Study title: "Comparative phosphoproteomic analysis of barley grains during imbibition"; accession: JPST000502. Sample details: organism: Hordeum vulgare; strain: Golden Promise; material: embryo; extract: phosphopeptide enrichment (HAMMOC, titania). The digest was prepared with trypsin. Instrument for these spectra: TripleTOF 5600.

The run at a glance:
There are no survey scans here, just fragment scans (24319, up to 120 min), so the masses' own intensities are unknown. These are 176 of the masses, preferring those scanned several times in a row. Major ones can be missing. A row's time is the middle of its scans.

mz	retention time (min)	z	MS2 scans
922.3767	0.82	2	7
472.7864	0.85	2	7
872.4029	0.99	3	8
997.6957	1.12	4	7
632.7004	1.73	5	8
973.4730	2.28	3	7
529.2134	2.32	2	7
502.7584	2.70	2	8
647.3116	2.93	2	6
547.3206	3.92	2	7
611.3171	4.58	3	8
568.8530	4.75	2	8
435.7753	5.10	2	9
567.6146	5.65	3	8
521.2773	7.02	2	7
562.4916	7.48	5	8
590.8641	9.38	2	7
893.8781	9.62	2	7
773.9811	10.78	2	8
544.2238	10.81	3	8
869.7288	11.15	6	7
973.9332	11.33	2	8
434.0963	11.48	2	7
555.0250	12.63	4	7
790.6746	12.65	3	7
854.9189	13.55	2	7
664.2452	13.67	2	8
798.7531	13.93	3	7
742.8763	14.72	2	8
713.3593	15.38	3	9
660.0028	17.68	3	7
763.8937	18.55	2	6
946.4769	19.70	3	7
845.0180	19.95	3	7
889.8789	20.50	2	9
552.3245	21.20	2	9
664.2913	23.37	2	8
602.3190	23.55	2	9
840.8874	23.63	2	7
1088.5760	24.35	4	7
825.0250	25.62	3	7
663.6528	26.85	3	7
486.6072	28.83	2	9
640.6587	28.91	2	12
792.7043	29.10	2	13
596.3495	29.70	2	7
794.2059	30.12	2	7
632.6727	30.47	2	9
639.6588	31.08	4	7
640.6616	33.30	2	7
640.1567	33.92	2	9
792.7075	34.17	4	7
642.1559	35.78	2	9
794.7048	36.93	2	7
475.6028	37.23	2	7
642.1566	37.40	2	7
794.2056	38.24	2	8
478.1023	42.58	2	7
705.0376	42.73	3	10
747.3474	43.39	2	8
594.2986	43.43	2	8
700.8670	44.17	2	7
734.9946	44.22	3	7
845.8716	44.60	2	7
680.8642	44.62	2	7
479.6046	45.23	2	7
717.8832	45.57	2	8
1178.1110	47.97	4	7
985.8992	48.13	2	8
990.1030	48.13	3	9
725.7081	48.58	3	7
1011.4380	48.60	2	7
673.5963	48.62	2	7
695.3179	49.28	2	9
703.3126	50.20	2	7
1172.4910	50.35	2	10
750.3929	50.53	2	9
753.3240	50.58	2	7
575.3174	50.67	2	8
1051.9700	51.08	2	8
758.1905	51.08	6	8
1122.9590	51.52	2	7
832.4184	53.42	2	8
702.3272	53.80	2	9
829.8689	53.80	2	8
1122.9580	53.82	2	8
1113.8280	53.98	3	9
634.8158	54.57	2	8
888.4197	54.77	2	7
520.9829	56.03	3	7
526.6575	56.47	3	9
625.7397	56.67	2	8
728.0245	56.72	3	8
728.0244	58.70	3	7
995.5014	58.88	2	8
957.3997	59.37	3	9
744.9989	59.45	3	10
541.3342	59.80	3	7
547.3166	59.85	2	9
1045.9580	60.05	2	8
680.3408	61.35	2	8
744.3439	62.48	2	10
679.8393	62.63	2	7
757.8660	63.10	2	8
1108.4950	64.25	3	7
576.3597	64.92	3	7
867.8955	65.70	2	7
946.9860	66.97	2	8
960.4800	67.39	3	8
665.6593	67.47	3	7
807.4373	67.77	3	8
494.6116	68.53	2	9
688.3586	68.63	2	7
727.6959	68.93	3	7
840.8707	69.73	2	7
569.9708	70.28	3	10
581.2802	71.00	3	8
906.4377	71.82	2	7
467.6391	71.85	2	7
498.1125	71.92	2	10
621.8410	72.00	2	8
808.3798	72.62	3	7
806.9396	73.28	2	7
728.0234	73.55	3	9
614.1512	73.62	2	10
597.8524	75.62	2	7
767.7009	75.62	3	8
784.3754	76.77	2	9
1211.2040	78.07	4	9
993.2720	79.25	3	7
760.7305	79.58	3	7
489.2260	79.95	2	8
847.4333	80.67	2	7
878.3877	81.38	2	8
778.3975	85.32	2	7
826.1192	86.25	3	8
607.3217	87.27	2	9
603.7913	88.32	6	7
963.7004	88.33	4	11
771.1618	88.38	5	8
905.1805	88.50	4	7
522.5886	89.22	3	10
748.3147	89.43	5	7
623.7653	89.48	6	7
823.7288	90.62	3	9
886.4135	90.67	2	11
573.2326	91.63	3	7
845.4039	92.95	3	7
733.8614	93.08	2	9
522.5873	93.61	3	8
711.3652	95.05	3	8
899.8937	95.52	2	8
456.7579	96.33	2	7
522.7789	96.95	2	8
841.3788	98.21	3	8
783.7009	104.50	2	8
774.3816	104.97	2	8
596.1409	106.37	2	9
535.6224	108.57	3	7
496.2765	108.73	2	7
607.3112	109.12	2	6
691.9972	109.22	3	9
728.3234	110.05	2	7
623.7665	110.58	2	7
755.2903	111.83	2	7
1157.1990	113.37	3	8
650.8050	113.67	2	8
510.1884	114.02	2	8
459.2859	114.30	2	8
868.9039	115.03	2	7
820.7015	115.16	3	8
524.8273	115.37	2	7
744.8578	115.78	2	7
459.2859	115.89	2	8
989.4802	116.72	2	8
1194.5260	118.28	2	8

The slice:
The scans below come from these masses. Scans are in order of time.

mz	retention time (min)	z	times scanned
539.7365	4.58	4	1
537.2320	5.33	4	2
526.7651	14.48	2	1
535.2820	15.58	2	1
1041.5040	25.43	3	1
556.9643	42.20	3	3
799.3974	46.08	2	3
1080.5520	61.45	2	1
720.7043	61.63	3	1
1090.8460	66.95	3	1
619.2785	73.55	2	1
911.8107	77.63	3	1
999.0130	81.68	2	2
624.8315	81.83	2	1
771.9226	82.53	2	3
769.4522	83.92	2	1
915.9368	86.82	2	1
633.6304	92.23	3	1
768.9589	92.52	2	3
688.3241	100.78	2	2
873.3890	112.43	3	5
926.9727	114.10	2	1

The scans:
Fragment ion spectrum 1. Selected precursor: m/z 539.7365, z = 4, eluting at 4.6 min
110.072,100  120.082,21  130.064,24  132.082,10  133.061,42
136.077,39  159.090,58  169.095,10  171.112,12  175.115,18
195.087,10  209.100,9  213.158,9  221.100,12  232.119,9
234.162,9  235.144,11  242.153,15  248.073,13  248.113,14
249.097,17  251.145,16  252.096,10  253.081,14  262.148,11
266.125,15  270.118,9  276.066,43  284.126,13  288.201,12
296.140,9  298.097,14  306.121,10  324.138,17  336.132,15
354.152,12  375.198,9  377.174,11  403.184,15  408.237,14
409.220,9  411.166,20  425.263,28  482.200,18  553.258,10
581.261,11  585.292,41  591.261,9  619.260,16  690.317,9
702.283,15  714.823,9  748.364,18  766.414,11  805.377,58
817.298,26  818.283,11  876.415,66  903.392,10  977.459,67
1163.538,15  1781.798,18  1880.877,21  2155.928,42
Putative IDs: {"N(+0.98)C(+57.02)VSEHGAHWTAGYC(+57.02)HLR": 0.99}
Peak assignments: 110.072 imm. H, 136.077 imm. Y, 159.090 imm. W, 175.115 y1, 195.087 internal-HG, 248.073 a2, 266.125 internal-HGA, 276.066 b2, 288.201 y2, 298.097 internal-C(+57.02)H, 403.184 y6++, 408.237 y3-NH3, 425.263 y3, 585.292 y4, 714.823 y12++, 748.364 y5, 805.377 y6, 876.415 y7, 977.459 y8, 1163.538 y9, 1781.798 y15, 1880.877 y16, 2155.928 prec

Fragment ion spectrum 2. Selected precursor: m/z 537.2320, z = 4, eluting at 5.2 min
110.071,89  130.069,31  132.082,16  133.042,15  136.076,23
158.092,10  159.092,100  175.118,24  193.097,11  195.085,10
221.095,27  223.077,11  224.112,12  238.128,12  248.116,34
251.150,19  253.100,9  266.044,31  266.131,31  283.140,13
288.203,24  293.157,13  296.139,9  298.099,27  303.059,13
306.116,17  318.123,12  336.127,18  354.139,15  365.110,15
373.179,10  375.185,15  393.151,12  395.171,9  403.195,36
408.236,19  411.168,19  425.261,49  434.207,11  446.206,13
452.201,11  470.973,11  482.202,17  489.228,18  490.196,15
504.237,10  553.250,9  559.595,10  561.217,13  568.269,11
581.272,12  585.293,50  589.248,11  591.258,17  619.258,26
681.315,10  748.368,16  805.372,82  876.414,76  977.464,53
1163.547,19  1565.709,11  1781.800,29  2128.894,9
Relative to scan 1, the neutral mass is about 10.02 Da lighter. The peaks in common include that scan's y4, y5, y6, y6++, y7, y8, y9 and y15. Shifted by that mass: that scan's b2 to 266.044.
Putative IDs: {"NC(+47.98)VSEHGAHWTAGYC(+57.02)HLR": 0.90}
Peak assignments: 110.071 imm. H, 133.042 imm. C(cam), 136.076 imm. Y, 158.092 y1-NH3, 159.092 imm. W, 175.118 y1, 251.150 internal-HL, 266.044 b2, 288.203 y2, 298.099 internal-C(+57.02)H, 354.139 internal-SEH, 365.110 b3, 395.171 internal-EHGA, 403.195 y6++, 408.236 y3-NH3, 425.261 y3, 434.207 y10+++, 446.206 y15++++, 452.201 internal-GAHW, 470.973 y16++++, 489.228 y8++, 568.269 y4-NH3, 585.293 y4, 748.368 y5, 805.372 y6, 876.414 y7, 977.464 y8, 1163.547 y9, 1565.709 y13, 1781.800 y15

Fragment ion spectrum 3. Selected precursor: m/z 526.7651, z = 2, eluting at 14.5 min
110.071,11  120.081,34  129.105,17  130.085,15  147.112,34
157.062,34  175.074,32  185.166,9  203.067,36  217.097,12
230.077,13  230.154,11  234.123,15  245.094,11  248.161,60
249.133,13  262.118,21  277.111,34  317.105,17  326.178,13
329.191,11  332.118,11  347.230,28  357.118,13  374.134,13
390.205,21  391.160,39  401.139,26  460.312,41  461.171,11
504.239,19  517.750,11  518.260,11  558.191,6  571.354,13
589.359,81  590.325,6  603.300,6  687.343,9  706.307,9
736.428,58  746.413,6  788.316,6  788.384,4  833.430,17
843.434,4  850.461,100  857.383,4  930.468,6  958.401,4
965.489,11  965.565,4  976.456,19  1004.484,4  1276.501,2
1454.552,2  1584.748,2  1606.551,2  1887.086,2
Putative IDs: {"SDNFELVTK": 0.99}
Peak assignments: 120.081 imm. F, 130.085 y1-NH3, 147.112 y1, 175.074 a2, 203.067 b2, 230.077 internal-DN, 230.154 y2-H2O, 234.123 internal-NF-CO, 248.161 y2, 262.118 internal-NF, 317.105 b3, 347.230 y3, 390.205 internal-FEL, 391.160 internal-NFE, 460.312 y4, 518.260 prec-NH3++, 571.354 y5-H2O, 589.359 y5, 706.307 b6, 736.428 y6, 833.430 y7-NH3, 850.461 y7, 965.489 y8

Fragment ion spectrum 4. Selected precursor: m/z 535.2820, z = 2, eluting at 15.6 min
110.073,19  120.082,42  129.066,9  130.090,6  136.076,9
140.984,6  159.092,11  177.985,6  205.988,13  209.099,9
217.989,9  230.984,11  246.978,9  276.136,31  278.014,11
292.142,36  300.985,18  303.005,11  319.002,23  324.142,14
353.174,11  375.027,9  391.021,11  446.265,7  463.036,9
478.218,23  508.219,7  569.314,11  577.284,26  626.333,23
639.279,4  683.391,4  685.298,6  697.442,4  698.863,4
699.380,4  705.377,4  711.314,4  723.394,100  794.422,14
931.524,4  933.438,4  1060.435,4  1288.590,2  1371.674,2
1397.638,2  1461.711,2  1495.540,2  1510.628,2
Putative IDs: {"AGFAPGHWVK": 0.99}
Peak assignments: 110.073 imm. H, 120.082 imm. F, 129.066 b2, 159.092 imm. W, 276.136 b3, 292.142 internal-PGH, 324.142 internal-HW, 478.218 internal-PGHW, 569.314 y4, 577.284 internal-PGHWV, 626.333 y5, 723.394 y6, 794.422 y7

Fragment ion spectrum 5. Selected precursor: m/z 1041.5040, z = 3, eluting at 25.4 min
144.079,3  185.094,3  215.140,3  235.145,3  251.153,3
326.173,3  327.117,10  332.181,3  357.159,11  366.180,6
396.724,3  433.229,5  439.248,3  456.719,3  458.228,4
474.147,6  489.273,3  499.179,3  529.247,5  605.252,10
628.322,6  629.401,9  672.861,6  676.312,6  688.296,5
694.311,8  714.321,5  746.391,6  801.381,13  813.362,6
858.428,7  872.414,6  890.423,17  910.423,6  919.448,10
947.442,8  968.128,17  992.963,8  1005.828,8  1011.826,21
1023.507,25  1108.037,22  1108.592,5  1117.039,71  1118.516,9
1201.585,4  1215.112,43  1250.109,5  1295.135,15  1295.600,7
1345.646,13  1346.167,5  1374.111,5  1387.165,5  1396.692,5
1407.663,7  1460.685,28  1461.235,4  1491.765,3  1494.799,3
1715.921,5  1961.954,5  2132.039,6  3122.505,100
Putative IDs: {"IHDYVGNGYVILFSHPGDFTPVC(+57.02)TTELA": 0.99}
Peak assignments: 251.153 b2, 332.181 y3, 357.159 internal-PVC(+57.02), 366.180 b3, 433.229 y4, 529.247 b4, 628.322 b5, 672.861 b12++, 676.312 y6-H2O, 688.296 internal-PVC(+57.02)TTE, 694.311 y6, 746.391 b13++, 858.428 b15++, 872.414 y8-H2O, 890.423 y8, 992.963 b18++, 1108.037 b20-H2O++, 1117.039 b20++, 1118.516 b10, 1215.112 b22++, 1295.135 b23++, 1345.646 b24++, 1387.165 b25-H2O++, 1407.663 y13, 1460.685 b26++, 1491.765 b13, 2132.039 b19, 3122.505 prec

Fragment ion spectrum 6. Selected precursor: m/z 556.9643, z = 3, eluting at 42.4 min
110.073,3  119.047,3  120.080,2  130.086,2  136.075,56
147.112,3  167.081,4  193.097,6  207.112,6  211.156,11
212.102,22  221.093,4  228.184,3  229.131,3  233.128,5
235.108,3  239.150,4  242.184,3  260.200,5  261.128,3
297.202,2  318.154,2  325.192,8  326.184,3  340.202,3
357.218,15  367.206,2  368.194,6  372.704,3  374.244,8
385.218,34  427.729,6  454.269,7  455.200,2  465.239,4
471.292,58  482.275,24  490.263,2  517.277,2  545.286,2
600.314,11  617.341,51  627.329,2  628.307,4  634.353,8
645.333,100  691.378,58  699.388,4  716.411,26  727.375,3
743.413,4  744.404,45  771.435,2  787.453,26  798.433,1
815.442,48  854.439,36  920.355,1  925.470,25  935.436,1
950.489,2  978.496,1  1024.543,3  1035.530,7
Putative IDs: {"RVEPYVAYGYPNLK": 0.99}
Peak assignments: 120.080 b2-NH3++, 130.086 y1-NH3, 136.075 imm. Y, 147.112 y1, 193.097 internal-YG-CO, 207.112 internal-AY-CO, 212.102 internal-PN, 221.093 internal-YG, 228.184 a2, 233.128 b4-NH3++, 235.108 internal-AY, 239.150 b2-NH3, 260.200 y2, 357.218 a3, 367.206 b3-H2O, 368.194 b3-NH3, 372.704 b6++, 374.244 y3, 385.218 b3, 427.729 y7++, 454.269 y4-NH3, 465.239 b4-NH3, 471.292 y4, 482.275 b4, 617.341 y5-NH3, 627.329 b5-H2O, 628.307 b5-NH3, 634.353 y5, 645.333 b5, 691.378 y6, 716.411 a6, 727.375 b6-NH3, 744.404 b6, 815.442 b7, 854.439 y7, 925.470 y8, 978.496 b8, 1024.543 y9, 1035.530 b9

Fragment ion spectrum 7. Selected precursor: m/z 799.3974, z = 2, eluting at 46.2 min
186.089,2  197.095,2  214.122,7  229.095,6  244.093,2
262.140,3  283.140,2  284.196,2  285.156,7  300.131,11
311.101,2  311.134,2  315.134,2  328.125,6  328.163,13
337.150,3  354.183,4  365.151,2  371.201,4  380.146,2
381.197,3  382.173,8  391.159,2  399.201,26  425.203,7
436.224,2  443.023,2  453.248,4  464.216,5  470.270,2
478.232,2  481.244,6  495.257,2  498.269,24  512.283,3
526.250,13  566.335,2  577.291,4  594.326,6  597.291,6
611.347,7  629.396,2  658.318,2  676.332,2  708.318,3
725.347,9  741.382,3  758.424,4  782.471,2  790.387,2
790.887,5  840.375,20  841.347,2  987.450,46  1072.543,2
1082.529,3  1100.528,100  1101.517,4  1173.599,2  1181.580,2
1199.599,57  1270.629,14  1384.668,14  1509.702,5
Putative IDs: {"VNNAVLFDQATYDK": 0.99}
Peak assignments: 186.089 internal-NA, 197.095 b2-NH3, 214.122 b2, 229.095 internal-NN, 244.093 internal-DQ, 262.140 y2, 284.196 internal-AVL, 285.156 internal-NAV, 300.131 internal-NNA, 311.134 b3-NH3, 328.163 b3, 380.146 internal-TYD, 382.173 b4-NH3, 391.159 internal-FDQ, 399.201 b4, 425.203 y3, 464.216 internal-QATY, 470.270 a5, 481.244 b5-NH3, 498.269 b5, 526.250 y4, 594.326 b6-NH3, 597.291 y5, 611.347 b6, 708.318 y6-NH3, 725.347 y6, 741.382 b7-NH3, 758.424 b7, 790.387 prec-H2O++, 790.887 prec-NH3++, 840.375 y7, 987.450 y8, 1072.543 b10, 1082.529 y9-H2O, 1100.528 y9, 1173.599 b11, 1181.580 y10-H2O, 1199.599 y10, 1270.629 y11, 1384.668 y12

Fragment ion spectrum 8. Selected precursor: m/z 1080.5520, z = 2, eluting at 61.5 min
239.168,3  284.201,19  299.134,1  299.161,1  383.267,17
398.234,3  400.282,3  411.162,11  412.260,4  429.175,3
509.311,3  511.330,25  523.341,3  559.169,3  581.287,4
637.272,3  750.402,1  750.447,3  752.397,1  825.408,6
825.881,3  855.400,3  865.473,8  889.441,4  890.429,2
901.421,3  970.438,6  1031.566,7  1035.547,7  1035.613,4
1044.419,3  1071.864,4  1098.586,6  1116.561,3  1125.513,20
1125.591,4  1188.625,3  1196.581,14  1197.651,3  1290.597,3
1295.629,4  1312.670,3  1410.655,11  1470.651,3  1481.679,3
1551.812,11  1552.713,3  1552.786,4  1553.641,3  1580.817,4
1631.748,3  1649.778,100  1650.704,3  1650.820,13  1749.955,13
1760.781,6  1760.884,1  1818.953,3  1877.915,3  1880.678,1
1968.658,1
Putative IDs: {"ALVVQPAADVAGTSEAVAVS(+79.97)PK": 0.99}
Peak assignments: 284.201 b3, 383.267 b4, 411.162 y3, 412.260 y4-H3PO4, 511.330 b5, 750.447 b8, 825.408 y17++, 865.473 b9, 1031.566 prec-H3PO4++, 1098.586 y12-H3PO4, 1125.513 y11, 1197.651 y13-H3PO4, 1295.629 y13, 1312.670 y14-H3PO4, 1410.655 y14, 1481.679 y15, 1551.812 y17-H3PO4, 1552.713 y16, 1631.748 y17-H2O, 1649.778 y17, 1749.955 b19, 1760.781 y18-NH3, 1818.953 b20-H3PO4

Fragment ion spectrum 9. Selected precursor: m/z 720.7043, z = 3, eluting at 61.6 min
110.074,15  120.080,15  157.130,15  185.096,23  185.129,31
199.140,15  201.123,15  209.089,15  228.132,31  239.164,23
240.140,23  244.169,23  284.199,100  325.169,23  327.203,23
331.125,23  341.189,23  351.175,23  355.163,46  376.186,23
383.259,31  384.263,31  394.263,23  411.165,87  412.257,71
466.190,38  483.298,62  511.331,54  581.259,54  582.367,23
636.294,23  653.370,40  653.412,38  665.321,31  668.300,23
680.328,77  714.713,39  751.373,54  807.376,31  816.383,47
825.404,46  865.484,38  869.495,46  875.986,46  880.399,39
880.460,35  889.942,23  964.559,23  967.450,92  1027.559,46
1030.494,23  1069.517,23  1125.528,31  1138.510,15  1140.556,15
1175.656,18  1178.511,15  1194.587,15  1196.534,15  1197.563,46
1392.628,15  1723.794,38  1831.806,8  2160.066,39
The same neutral mass as scan 8, in a different charge state and at about the same time. Shared peaks include that scan's b3, b4, b5, b9, y3, y11 and y17++.
Putative IDs: {"ALVVQPAADVAGTSEAVAVS(+79.97)PK": 0.99}
Peak assignments: 185.129 b2, 244.169 y2, 284.199 b3, 327.203 y7-H3PO4++, 355.163 internal-PAAD, 376.186 y7++, 383.259 b4, 411.165 y3, 412.257 y4-H3PO4, 483.298 y5-H3PO4, 511.331 b5, 581.259 y5, 582.367 y6-H3PO4, 680.328 y6, 714.713 prec-H2O+++, 751.373 y7, 816.383 y17-H2O++, 825.404 y17++, 865.484 b9, 964.559 b10, 967.450 y9, 1027.559 y11-H3PO4, 1125.528 y11, 1175.656 b13-H2O, 1196.534 y12, 1392.628 y14-H2O

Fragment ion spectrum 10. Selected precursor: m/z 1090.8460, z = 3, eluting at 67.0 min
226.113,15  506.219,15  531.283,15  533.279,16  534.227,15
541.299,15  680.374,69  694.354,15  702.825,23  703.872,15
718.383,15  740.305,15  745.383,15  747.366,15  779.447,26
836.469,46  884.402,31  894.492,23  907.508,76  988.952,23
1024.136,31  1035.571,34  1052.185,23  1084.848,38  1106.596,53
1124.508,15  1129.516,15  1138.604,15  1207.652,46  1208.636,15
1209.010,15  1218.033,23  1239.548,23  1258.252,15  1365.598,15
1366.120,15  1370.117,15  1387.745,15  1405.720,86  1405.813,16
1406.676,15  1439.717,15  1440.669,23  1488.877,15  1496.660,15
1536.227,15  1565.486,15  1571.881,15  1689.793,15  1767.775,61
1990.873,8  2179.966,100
Putative IDs: {"LSPKDPQQDETAEGSTT(+79.97)PTTAQAGVFGSLTR": 0.35, "LSPKDPQQDET(+79.97)AEGSTTPTTAQAGVFGSLTR": 0.15, "LSPKDPQQDETAEGS(+79.97)TTPTTAQAGVFGSLTR": 0.15, "LSPKDPQQDETAEGST(+79.97)TPTTAQAGVFGSLTR": 0.10, "another sequence or form": 0.25}
Peak assignments for the leading candidate: 541.299 b5, 680.374 y6, 694.354 internal-PKDPQQ, 779.447 y7, 836.469 y8, 884.402 b17-H3PO4++, 907.508 y9, 1024.136 y29+++, 1035.571 y10, 1084.848 prec-H2O+++, 1106.596 y11, 1207.652 y12, 1209.010 b23-H2O++, 1218.033 b23++, 1365.598 y26++, 1387.745 y14-H2O, 1405.720 y14, 1496.660 b14, 1767.775 b17-H3PO4

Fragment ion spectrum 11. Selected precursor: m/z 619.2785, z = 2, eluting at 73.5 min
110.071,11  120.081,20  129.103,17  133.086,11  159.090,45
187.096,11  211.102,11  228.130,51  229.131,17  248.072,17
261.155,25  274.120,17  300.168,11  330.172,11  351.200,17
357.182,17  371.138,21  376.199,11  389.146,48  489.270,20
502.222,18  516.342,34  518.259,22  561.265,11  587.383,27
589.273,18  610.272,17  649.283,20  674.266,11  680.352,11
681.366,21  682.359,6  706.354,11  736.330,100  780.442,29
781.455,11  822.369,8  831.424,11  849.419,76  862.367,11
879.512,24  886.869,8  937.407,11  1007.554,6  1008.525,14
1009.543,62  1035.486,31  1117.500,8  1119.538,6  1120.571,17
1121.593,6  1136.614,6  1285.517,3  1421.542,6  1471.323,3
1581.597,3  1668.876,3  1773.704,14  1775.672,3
Putative IDs: {"SDWLSC(+57.02)LDNK": 0.99}
Peak assignments: 129.103 y1-H2O, 159.090 imm. W, 248.072 internal-SC(+57.02), 261.155 y2, 274.120 internal-C(+57.02)L, 371.138 b3-H2O, 389.146 b3, 489.270 y4, 502.222 b4, 518.259 y8++, 561.265 a5, 589.273 b5, 610.272 prec-H2O++, 736.330 y6, 849.419 y7, 862.367 b7, 1035.486 y8

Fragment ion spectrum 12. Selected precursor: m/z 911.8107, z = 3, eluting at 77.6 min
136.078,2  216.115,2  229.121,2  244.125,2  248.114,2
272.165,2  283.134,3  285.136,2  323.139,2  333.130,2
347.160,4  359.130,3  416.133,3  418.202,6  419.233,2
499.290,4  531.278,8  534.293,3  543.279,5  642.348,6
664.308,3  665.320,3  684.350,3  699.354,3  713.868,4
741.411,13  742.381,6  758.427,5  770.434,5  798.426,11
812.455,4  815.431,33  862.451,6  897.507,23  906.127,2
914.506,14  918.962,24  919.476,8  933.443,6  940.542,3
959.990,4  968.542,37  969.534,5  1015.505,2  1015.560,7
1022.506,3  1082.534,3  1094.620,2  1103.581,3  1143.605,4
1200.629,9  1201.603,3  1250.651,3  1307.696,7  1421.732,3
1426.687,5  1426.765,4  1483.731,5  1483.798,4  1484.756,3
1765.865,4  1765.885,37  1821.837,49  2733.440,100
Putative IDs: {"GVKDEGLVVAPGQGPEGQTVGNIIAGDR": 0.90}
Peak assignments: 285.136 b6-NH3++, 418.202 y4, 699.354 b7, 713.868 y14++, 742.381 y15++, 758.427 y7, 770.434 a8, 798.426 b8, 815.431 y8, 897.507 b9, 906.127 prec-NH3+++, 914.506 y9, 918.962 y19++, 940.542 a10, 959.990 b20++, 968.542 b10, 1015.560 y10, 1143.605 y11, 1200.629 y12, 1250.651 b13, 1307.696 b14, 1483.731 y15, 1765.885 y18

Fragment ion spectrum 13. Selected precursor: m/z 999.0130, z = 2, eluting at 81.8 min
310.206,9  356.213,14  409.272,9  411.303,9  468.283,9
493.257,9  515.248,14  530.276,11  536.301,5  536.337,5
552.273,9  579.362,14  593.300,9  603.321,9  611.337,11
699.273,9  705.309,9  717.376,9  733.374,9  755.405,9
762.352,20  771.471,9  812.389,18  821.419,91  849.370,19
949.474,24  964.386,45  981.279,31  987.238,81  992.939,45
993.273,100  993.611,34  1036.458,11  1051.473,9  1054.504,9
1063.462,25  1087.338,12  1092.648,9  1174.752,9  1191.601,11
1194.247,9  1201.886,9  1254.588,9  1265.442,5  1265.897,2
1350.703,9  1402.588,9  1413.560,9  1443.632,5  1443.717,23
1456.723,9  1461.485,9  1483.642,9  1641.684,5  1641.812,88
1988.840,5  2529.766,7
Putative IDs: {"EIIPTGPLLVDSGGSEEQR": 0.90}
Peak assignments: 356.213 b3, 536.301 b5-H2O, 611.337 b6, 705.309 y6, 762.352 y7, 812.389 y16-H2O++, 821.419 y16++, 849.370 y8, 964.386 y9, 1063.462 y10, 1443.717 y14, 1641.812 y16

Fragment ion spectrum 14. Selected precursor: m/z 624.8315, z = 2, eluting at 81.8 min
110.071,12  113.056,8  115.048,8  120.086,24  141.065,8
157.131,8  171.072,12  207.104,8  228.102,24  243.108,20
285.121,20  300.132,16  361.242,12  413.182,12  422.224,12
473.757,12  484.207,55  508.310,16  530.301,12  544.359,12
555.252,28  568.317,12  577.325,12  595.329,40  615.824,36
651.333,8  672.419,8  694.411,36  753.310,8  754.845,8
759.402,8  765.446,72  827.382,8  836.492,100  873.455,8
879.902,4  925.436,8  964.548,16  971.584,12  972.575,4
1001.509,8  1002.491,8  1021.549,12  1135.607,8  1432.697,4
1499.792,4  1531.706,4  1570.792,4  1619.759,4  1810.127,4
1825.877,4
Putative IDs: {"(+42.01)-AGGGQAAVSFLTK": 0.99}
Peak assignments: 228.102 b3, 243.108 internal-GGQ, 285.121 b4, 300.132 internal-GGGQ, 361.242 y3, 413.182 b5, 484.207 b6, 508.310 y4, 555.252 b7, 568.317 y12++, 577.325 y5-H2O, 615.824 prec-H2O++, 694.411 y6, 765.446 y7, 836.492 y8, 964.548 y9, 1001.509 b11, 1021.549 y10, 1135.607 y12

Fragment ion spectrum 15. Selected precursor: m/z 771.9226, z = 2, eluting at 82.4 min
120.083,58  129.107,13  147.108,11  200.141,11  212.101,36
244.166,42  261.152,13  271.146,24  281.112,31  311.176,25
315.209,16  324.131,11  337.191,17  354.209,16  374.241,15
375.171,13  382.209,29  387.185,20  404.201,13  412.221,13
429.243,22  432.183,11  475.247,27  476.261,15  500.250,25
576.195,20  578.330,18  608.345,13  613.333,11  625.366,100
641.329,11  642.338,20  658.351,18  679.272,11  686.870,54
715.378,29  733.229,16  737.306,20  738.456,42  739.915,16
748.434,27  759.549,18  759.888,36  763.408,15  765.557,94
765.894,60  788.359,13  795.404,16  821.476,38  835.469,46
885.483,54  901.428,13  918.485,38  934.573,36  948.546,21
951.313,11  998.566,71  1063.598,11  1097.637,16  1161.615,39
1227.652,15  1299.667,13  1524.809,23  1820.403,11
Putative IDs: {"LGPNYLM(+15.99)LPVNAPK": 0.99}
Peak assignments: 244.166 y2, 315.209 y3, 382.209 b4, 412.221 y4-NH3, 429.243 y4, 608.345 y6-NH3, 625.366 y6, 641.329 b6-NH3, 658.351 b6, 686.870 y12++, 715.378 y13++, 738.456 y7, 763.408 prec-NH3++, 788.359 b7-NH3, 885.483 y8, 918.485 b8, 934.573 y9-CH4SO, 998.566 y9, 1097.637 y10-CH4SO, 1161.615 y10, 1299.667 b12
Probably mixed in: EGEYDLSGFAVGAVK, 2+, precursor 771.38. Ions: 374.241 y4, 748.434 y8, 835.469 y9, 948.546 y10

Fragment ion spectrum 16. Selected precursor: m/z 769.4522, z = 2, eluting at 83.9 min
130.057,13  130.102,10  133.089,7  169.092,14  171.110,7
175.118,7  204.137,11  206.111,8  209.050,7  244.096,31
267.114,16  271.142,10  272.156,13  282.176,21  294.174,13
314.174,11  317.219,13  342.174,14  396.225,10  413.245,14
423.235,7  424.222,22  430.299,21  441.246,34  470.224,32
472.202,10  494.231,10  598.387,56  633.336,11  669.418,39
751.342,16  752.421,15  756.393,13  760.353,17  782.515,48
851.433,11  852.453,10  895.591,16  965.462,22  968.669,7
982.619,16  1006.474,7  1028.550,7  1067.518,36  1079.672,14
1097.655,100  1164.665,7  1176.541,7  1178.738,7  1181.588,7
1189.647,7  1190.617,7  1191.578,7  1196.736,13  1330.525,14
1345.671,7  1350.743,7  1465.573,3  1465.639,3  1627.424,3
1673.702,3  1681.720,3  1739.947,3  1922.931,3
Putative IDs: {"AVGNVN(+0.98)SIIAPALIGK": 0.99}
Peak assignments: 171.110 b2, 204.137 y2, 317.219 y3, 342.174 b4, 423.235 b5-H2O, 424.222 b5-NH3, 430.299 y4, 441.246 b5, 598.387 y6, 669.418 y7, 756.393 b8, 782.515 y8, 852.453 b9-NH3, 895.591 y9, 982.619 y10, 1097.655 y11, 1196.736 y12, 1350.743 y14-NH3

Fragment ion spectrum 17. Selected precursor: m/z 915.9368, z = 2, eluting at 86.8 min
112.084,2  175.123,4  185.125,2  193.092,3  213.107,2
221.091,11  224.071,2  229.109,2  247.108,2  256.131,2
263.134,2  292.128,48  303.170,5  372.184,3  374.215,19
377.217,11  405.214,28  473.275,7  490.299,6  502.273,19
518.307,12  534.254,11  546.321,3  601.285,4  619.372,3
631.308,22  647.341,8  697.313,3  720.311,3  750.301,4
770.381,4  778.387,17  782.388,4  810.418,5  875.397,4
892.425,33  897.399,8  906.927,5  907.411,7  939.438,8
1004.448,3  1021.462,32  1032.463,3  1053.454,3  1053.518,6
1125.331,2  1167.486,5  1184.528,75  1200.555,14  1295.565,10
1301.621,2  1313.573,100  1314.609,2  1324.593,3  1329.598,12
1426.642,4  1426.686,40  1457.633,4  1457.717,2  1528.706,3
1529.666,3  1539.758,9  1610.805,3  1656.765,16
Putative IDs: {"GYALIEYENFEQAQR": 0.99}
Peak assignments: 221.091 b2, 292.128 b3, 374.215 y3, 377.217 a4, 405.214 b4, 490.299 a5, 502.273 y4, 518.307 b5, 631.308 y5, 647.341 b6, 770.381 y12++, 778.387 y6, 810.418 b7, 875.397 y7-NH3, 892.425 y7, 906.927 prec-H2O++, 907.411 prec-NH3++, 939.438 b8, 1004.448 y8-NH3, 1021.462 y8, 1167.486 y9-NH3, 1184.528 y9, 1200.555 b10, 1295.565 y10-H2O, 1313.573 y10, 1329.598 b11, 1426.642 y11, 1457.633 b12, 1528.706 b13, 1539.758 y12, 1610.805 y13, 1656.765 b14

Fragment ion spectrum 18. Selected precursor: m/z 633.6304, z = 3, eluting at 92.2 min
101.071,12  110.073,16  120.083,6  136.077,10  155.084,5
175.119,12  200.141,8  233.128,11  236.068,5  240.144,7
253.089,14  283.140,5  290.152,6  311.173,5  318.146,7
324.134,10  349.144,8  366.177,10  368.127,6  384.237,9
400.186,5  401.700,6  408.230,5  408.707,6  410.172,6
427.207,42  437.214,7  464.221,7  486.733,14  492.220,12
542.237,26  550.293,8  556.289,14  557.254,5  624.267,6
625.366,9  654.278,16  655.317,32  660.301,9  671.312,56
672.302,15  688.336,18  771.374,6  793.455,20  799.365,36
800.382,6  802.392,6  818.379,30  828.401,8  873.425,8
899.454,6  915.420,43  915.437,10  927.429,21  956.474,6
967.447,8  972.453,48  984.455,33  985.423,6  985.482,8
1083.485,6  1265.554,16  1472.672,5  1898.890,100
Putative IDs: {"NLRGDDQQGPYLDHDR": 0.99}
Peak assignments: 101.071 imm. Q, 110.073 imm. H, 136.077 imm. Y, 175.119 y1, 200.141 a2, 283.140 internal-QGP, 318.146 internal-GPY, 366.177 internal-LDH, 384.237 b3, 400.186 b7++, 410.172 y3-NH3, 427.207 y3, 464.221 b8++, 486.733 y8++, 542.237 y4, 556.289 b5, 654.278 b6-NH3, 655.317 y5, 671.312 b6, 672.302 y11++, 771.374 a7, 799.365 b7, 800.382 y6-H2O, 818.379 y6, 915.437 y7, 927.429 b8, 972.453 y8, 984.455 b9, 1083.485 y9-NH3, 1472.672 b13, 1898.890 prec

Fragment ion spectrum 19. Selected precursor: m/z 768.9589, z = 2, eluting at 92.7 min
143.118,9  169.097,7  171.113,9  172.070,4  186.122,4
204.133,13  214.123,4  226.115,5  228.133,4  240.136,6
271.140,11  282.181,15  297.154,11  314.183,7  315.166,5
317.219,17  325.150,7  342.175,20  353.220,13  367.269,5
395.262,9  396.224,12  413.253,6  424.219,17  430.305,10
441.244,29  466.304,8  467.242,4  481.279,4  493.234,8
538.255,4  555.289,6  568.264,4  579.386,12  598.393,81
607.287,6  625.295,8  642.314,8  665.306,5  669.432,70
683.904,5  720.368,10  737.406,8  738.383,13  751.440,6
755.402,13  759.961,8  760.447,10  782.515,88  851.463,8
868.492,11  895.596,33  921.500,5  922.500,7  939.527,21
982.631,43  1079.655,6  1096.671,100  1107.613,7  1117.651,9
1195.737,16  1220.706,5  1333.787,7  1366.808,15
Relative to scan 16, this peptide measures about 0.99 Da lighter. Recurring here: that scan's y2, y3, y4, y6, y7, y8, y9 and y10. Moved by the same mass: scan 16's b8 to 755.402, y11 to 1096.671, y12 to 1195.737.
Putative IDs: {"AVGNVNSIIAPALIGK": 0.99}
Peak assignments: 143.118 a2, 169.097 internal-AP, 171.113 b2, 172.070 internal-GN, 186.122 y2-H2O, 204.133 y2, 228.133 b3, 240.136 internal-APA, 271.140 internal-VGN, 282.181 internal-IAP, 297.154 internal-NSI-H2O, 314.183 a4, 315.166 internal-NSI, 317.219 y3, 325.150 b4-NH3, 342.175 b4, 353.220 internal-IAPA, 395.262 internal-IIAP, 413.253 a5, 424.219 b5-NH3, 430.305 y4, 441.244 b5, 538.255 b6-NH3, 555.289 b6, 598.393 y6, 625.295 b7-NH3, 642.314 b7, 669.432 y7, 683.904 y14++, 738.383 b8-NH3, 755.402 b8, 759.961 prec-H2O++, 760.447 prec-NH3++, 782.515 y8, 851.463 b9-NH3, 868.492 b9, 895.596 y9, 921.500 b10-H2O, 922.500 b10-NH3, 939.527 b10, 982.631 y10, 1079.655 y11-NH3, 1096.671 y11, 1107.613 b12, 1195.737 y12, 1220.706 b13, 1333.787 b14, 1366.808 y14

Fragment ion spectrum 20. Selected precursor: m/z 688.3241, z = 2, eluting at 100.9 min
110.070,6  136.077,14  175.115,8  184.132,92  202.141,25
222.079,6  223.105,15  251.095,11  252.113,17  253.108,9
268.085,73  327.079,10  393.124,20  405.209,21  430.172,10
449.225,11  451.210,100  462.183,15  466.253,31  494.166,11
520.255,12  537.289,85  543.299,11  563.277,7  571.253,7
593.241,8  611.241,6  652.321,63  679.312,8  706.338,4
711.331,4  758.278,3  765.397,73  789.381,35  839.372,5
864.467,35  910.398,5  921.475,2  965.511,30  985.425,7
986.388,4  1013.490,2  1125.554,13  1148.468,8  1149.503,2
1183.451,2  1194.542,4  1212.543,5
Putative IDs: {"YSC(+57.02)TVIDAPGHR": 0.99}
Peak assignments: 110.070 imm. H, 136.077 imm. Y, 223.105 a2, 393.124 b3-H2O, 449.225 y4-NH3, 466.253 y4, 494.166 b4-H2O, 520.255 y5-NH3, 537.289 y5, 563.277 y10++, 593.241 b5-H2O, 611.241 b5, 652.321 y6, 679.312 prec-H2O++, 765.397 y7, 839.372 b7, 864.467 y8, 910.398 b8, 965.511 y9, 1125.554 y10

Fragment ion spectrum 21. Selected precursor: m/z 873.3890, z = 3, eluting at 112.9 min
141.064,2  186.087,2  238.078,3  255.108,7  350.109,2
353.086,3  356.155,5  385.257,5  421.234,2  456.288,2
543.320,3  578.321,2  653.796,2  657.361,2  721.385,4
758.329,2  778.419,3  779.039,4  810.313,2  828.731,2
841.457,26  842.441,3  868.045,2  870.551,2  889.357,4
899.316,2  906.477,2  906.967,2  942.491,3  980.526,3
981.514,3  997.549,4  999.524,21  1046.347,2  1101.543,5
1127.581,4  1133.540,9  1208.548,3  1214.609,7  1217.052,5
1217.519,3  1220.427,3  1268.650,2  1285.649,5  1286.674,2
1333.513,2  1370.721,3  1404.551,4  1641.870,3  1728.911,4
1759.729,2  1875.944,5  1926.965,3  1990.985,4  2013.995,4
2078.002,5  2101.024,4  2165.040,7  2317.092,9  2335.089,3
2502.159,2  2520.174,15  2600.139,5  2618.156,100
Putative IDs: {"RNAS(+79.97)TSSDM(+15.99)SSLASQGTPSNSAPLR": 0.30, "RNASTS(+79.97)SDM(+15.99)SSLASQGTPSNSAPLR": 0.25, "RNASTSS(+79.97)DM(+15.99)SSLASQGTPSNSAPLR": 0.25, "RNAST(+79.97)SSDM(+15.99)SSLASQGTPSNSAPLR": 0.15}
Peak assignments for the leading candidate: 353.086 internal-NAS(+79.97), 385.257 y3, 421.234 y8++, 456.288 y4, 543.320 y5, 653.796 b13-H3PO4++, 657.361 y6, 810.313 b15++, 841.457 y8, 889.357 b17++, 899.316 b8, 942.491 y9, 981.514 y10-H2O, 999.524 y10, 1046.347 b9, 1127.581 y11, 1214.609 y12, 1220.427 b11, 1285.649 y13, 1333.513 b12, 1404.551 b13, 1759.729 b17-H2O, 2618.156 prec

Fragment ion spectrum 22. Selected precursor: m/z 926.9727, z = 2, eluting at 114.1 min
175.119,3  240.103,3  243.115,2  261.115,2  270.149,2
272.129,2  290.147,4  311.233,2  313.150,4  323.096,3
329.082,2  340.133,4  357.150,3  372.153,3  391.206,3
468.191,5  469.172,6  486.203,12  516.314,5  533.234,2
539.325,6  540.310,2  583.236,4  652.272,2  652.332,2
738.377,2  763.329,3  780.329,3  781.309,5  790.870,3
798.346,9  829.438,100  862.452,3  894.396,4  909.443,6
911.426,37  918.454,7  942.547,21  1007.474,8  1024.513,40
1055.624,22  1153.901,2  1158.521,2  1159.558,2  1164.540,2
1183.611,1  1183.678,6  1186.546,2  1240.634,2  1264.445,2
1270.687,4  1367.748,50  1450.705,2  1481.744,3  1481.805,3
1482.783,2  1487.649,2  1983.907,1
Putative IDs: {"(+42.01)-SQNNPSQLLPSELIDR": 0.99}
Peak assignments: 175.119 y1, 290.147 y2, 313.150 internal-PSQ, 357.150 internal-QNN, 372.153 b3, 468.191 b4-H2O, 469.172 b4-NH3, 486.203 b4, 516.314 y4, 583.236 b5, 652.272 b6-H2O, 780.329 b7-H2O, 781.309 b7-NH3, 798.346 b7, 829.438 y7, 862.452 y15++, 894.396 b8-NH3, 911.426 b8, 918.454 prec-NH3++, 1007.474 b9-NH3, 1024.513 b9, 1055.624 y9, 1183.678 y10, 1270.687 y11, 1367.748 y12, 1450.705 b13, 1481.805 y13

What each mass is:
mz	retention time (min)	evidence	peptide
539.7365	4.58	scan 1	N(+0.98)C(+57.02)VSEHGAHWTAGYC(+57.02)HLR
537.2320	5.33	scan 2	NC(+47.98)VSEHGAHWTAGYC(+57.02)HLR
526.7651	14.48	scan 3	SDNFELVTK
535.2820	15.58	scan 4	AGFAPGHWVK
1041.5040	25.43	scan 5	IHDYVGNGYVILFSHPGDFTPVC(+57.02)TTELA
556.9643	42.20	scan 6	RVEPYVAYGYPNLK
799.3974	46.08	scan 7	VNNAVLFDQATYDK
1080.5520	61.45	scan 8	ALVVQPAADVAGTSEAVAVS(+79.97)PK
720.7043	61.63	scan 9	ALVVQPAADVAGTSEAVAVS(+79.97)PK
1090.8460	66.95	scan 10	LSPKDPQQDETAEGSTT(+79.97)PTTAQAGVFGSLTR (only a guess)
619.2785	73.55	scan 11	SDWLSC(+57.02)LDNK
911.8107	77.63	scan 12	GVKDEGLVVAPGQGPEGQTVGNIIAGDR
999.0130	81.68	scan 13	EIIPTGPLLVDSGGSEEQR
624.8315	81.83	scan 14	(+42.01)-AGGGQAAVSFLTK
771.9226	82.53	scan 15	LGPNYLM(+15.99)LPVNAPK
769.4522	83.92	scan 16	AVGNVN(+0.98)SIIAPALIGK
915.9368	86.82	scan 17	GYALIEYENFEQAQR
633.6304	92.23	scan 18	NLRGDDQQGPYLDHDR
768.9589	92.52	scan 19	AVGNVNSIIAPALIGK
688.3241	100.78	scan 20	YSC(+57.02)TVIDAPGHR
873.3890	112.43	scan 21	RNAS(+79.97)TSSDM(+15.99)SSLASQGTPSNSAPLR (site uncertain)
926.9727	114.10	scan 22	(+42.01)-SQNNPSQLLPSELIDR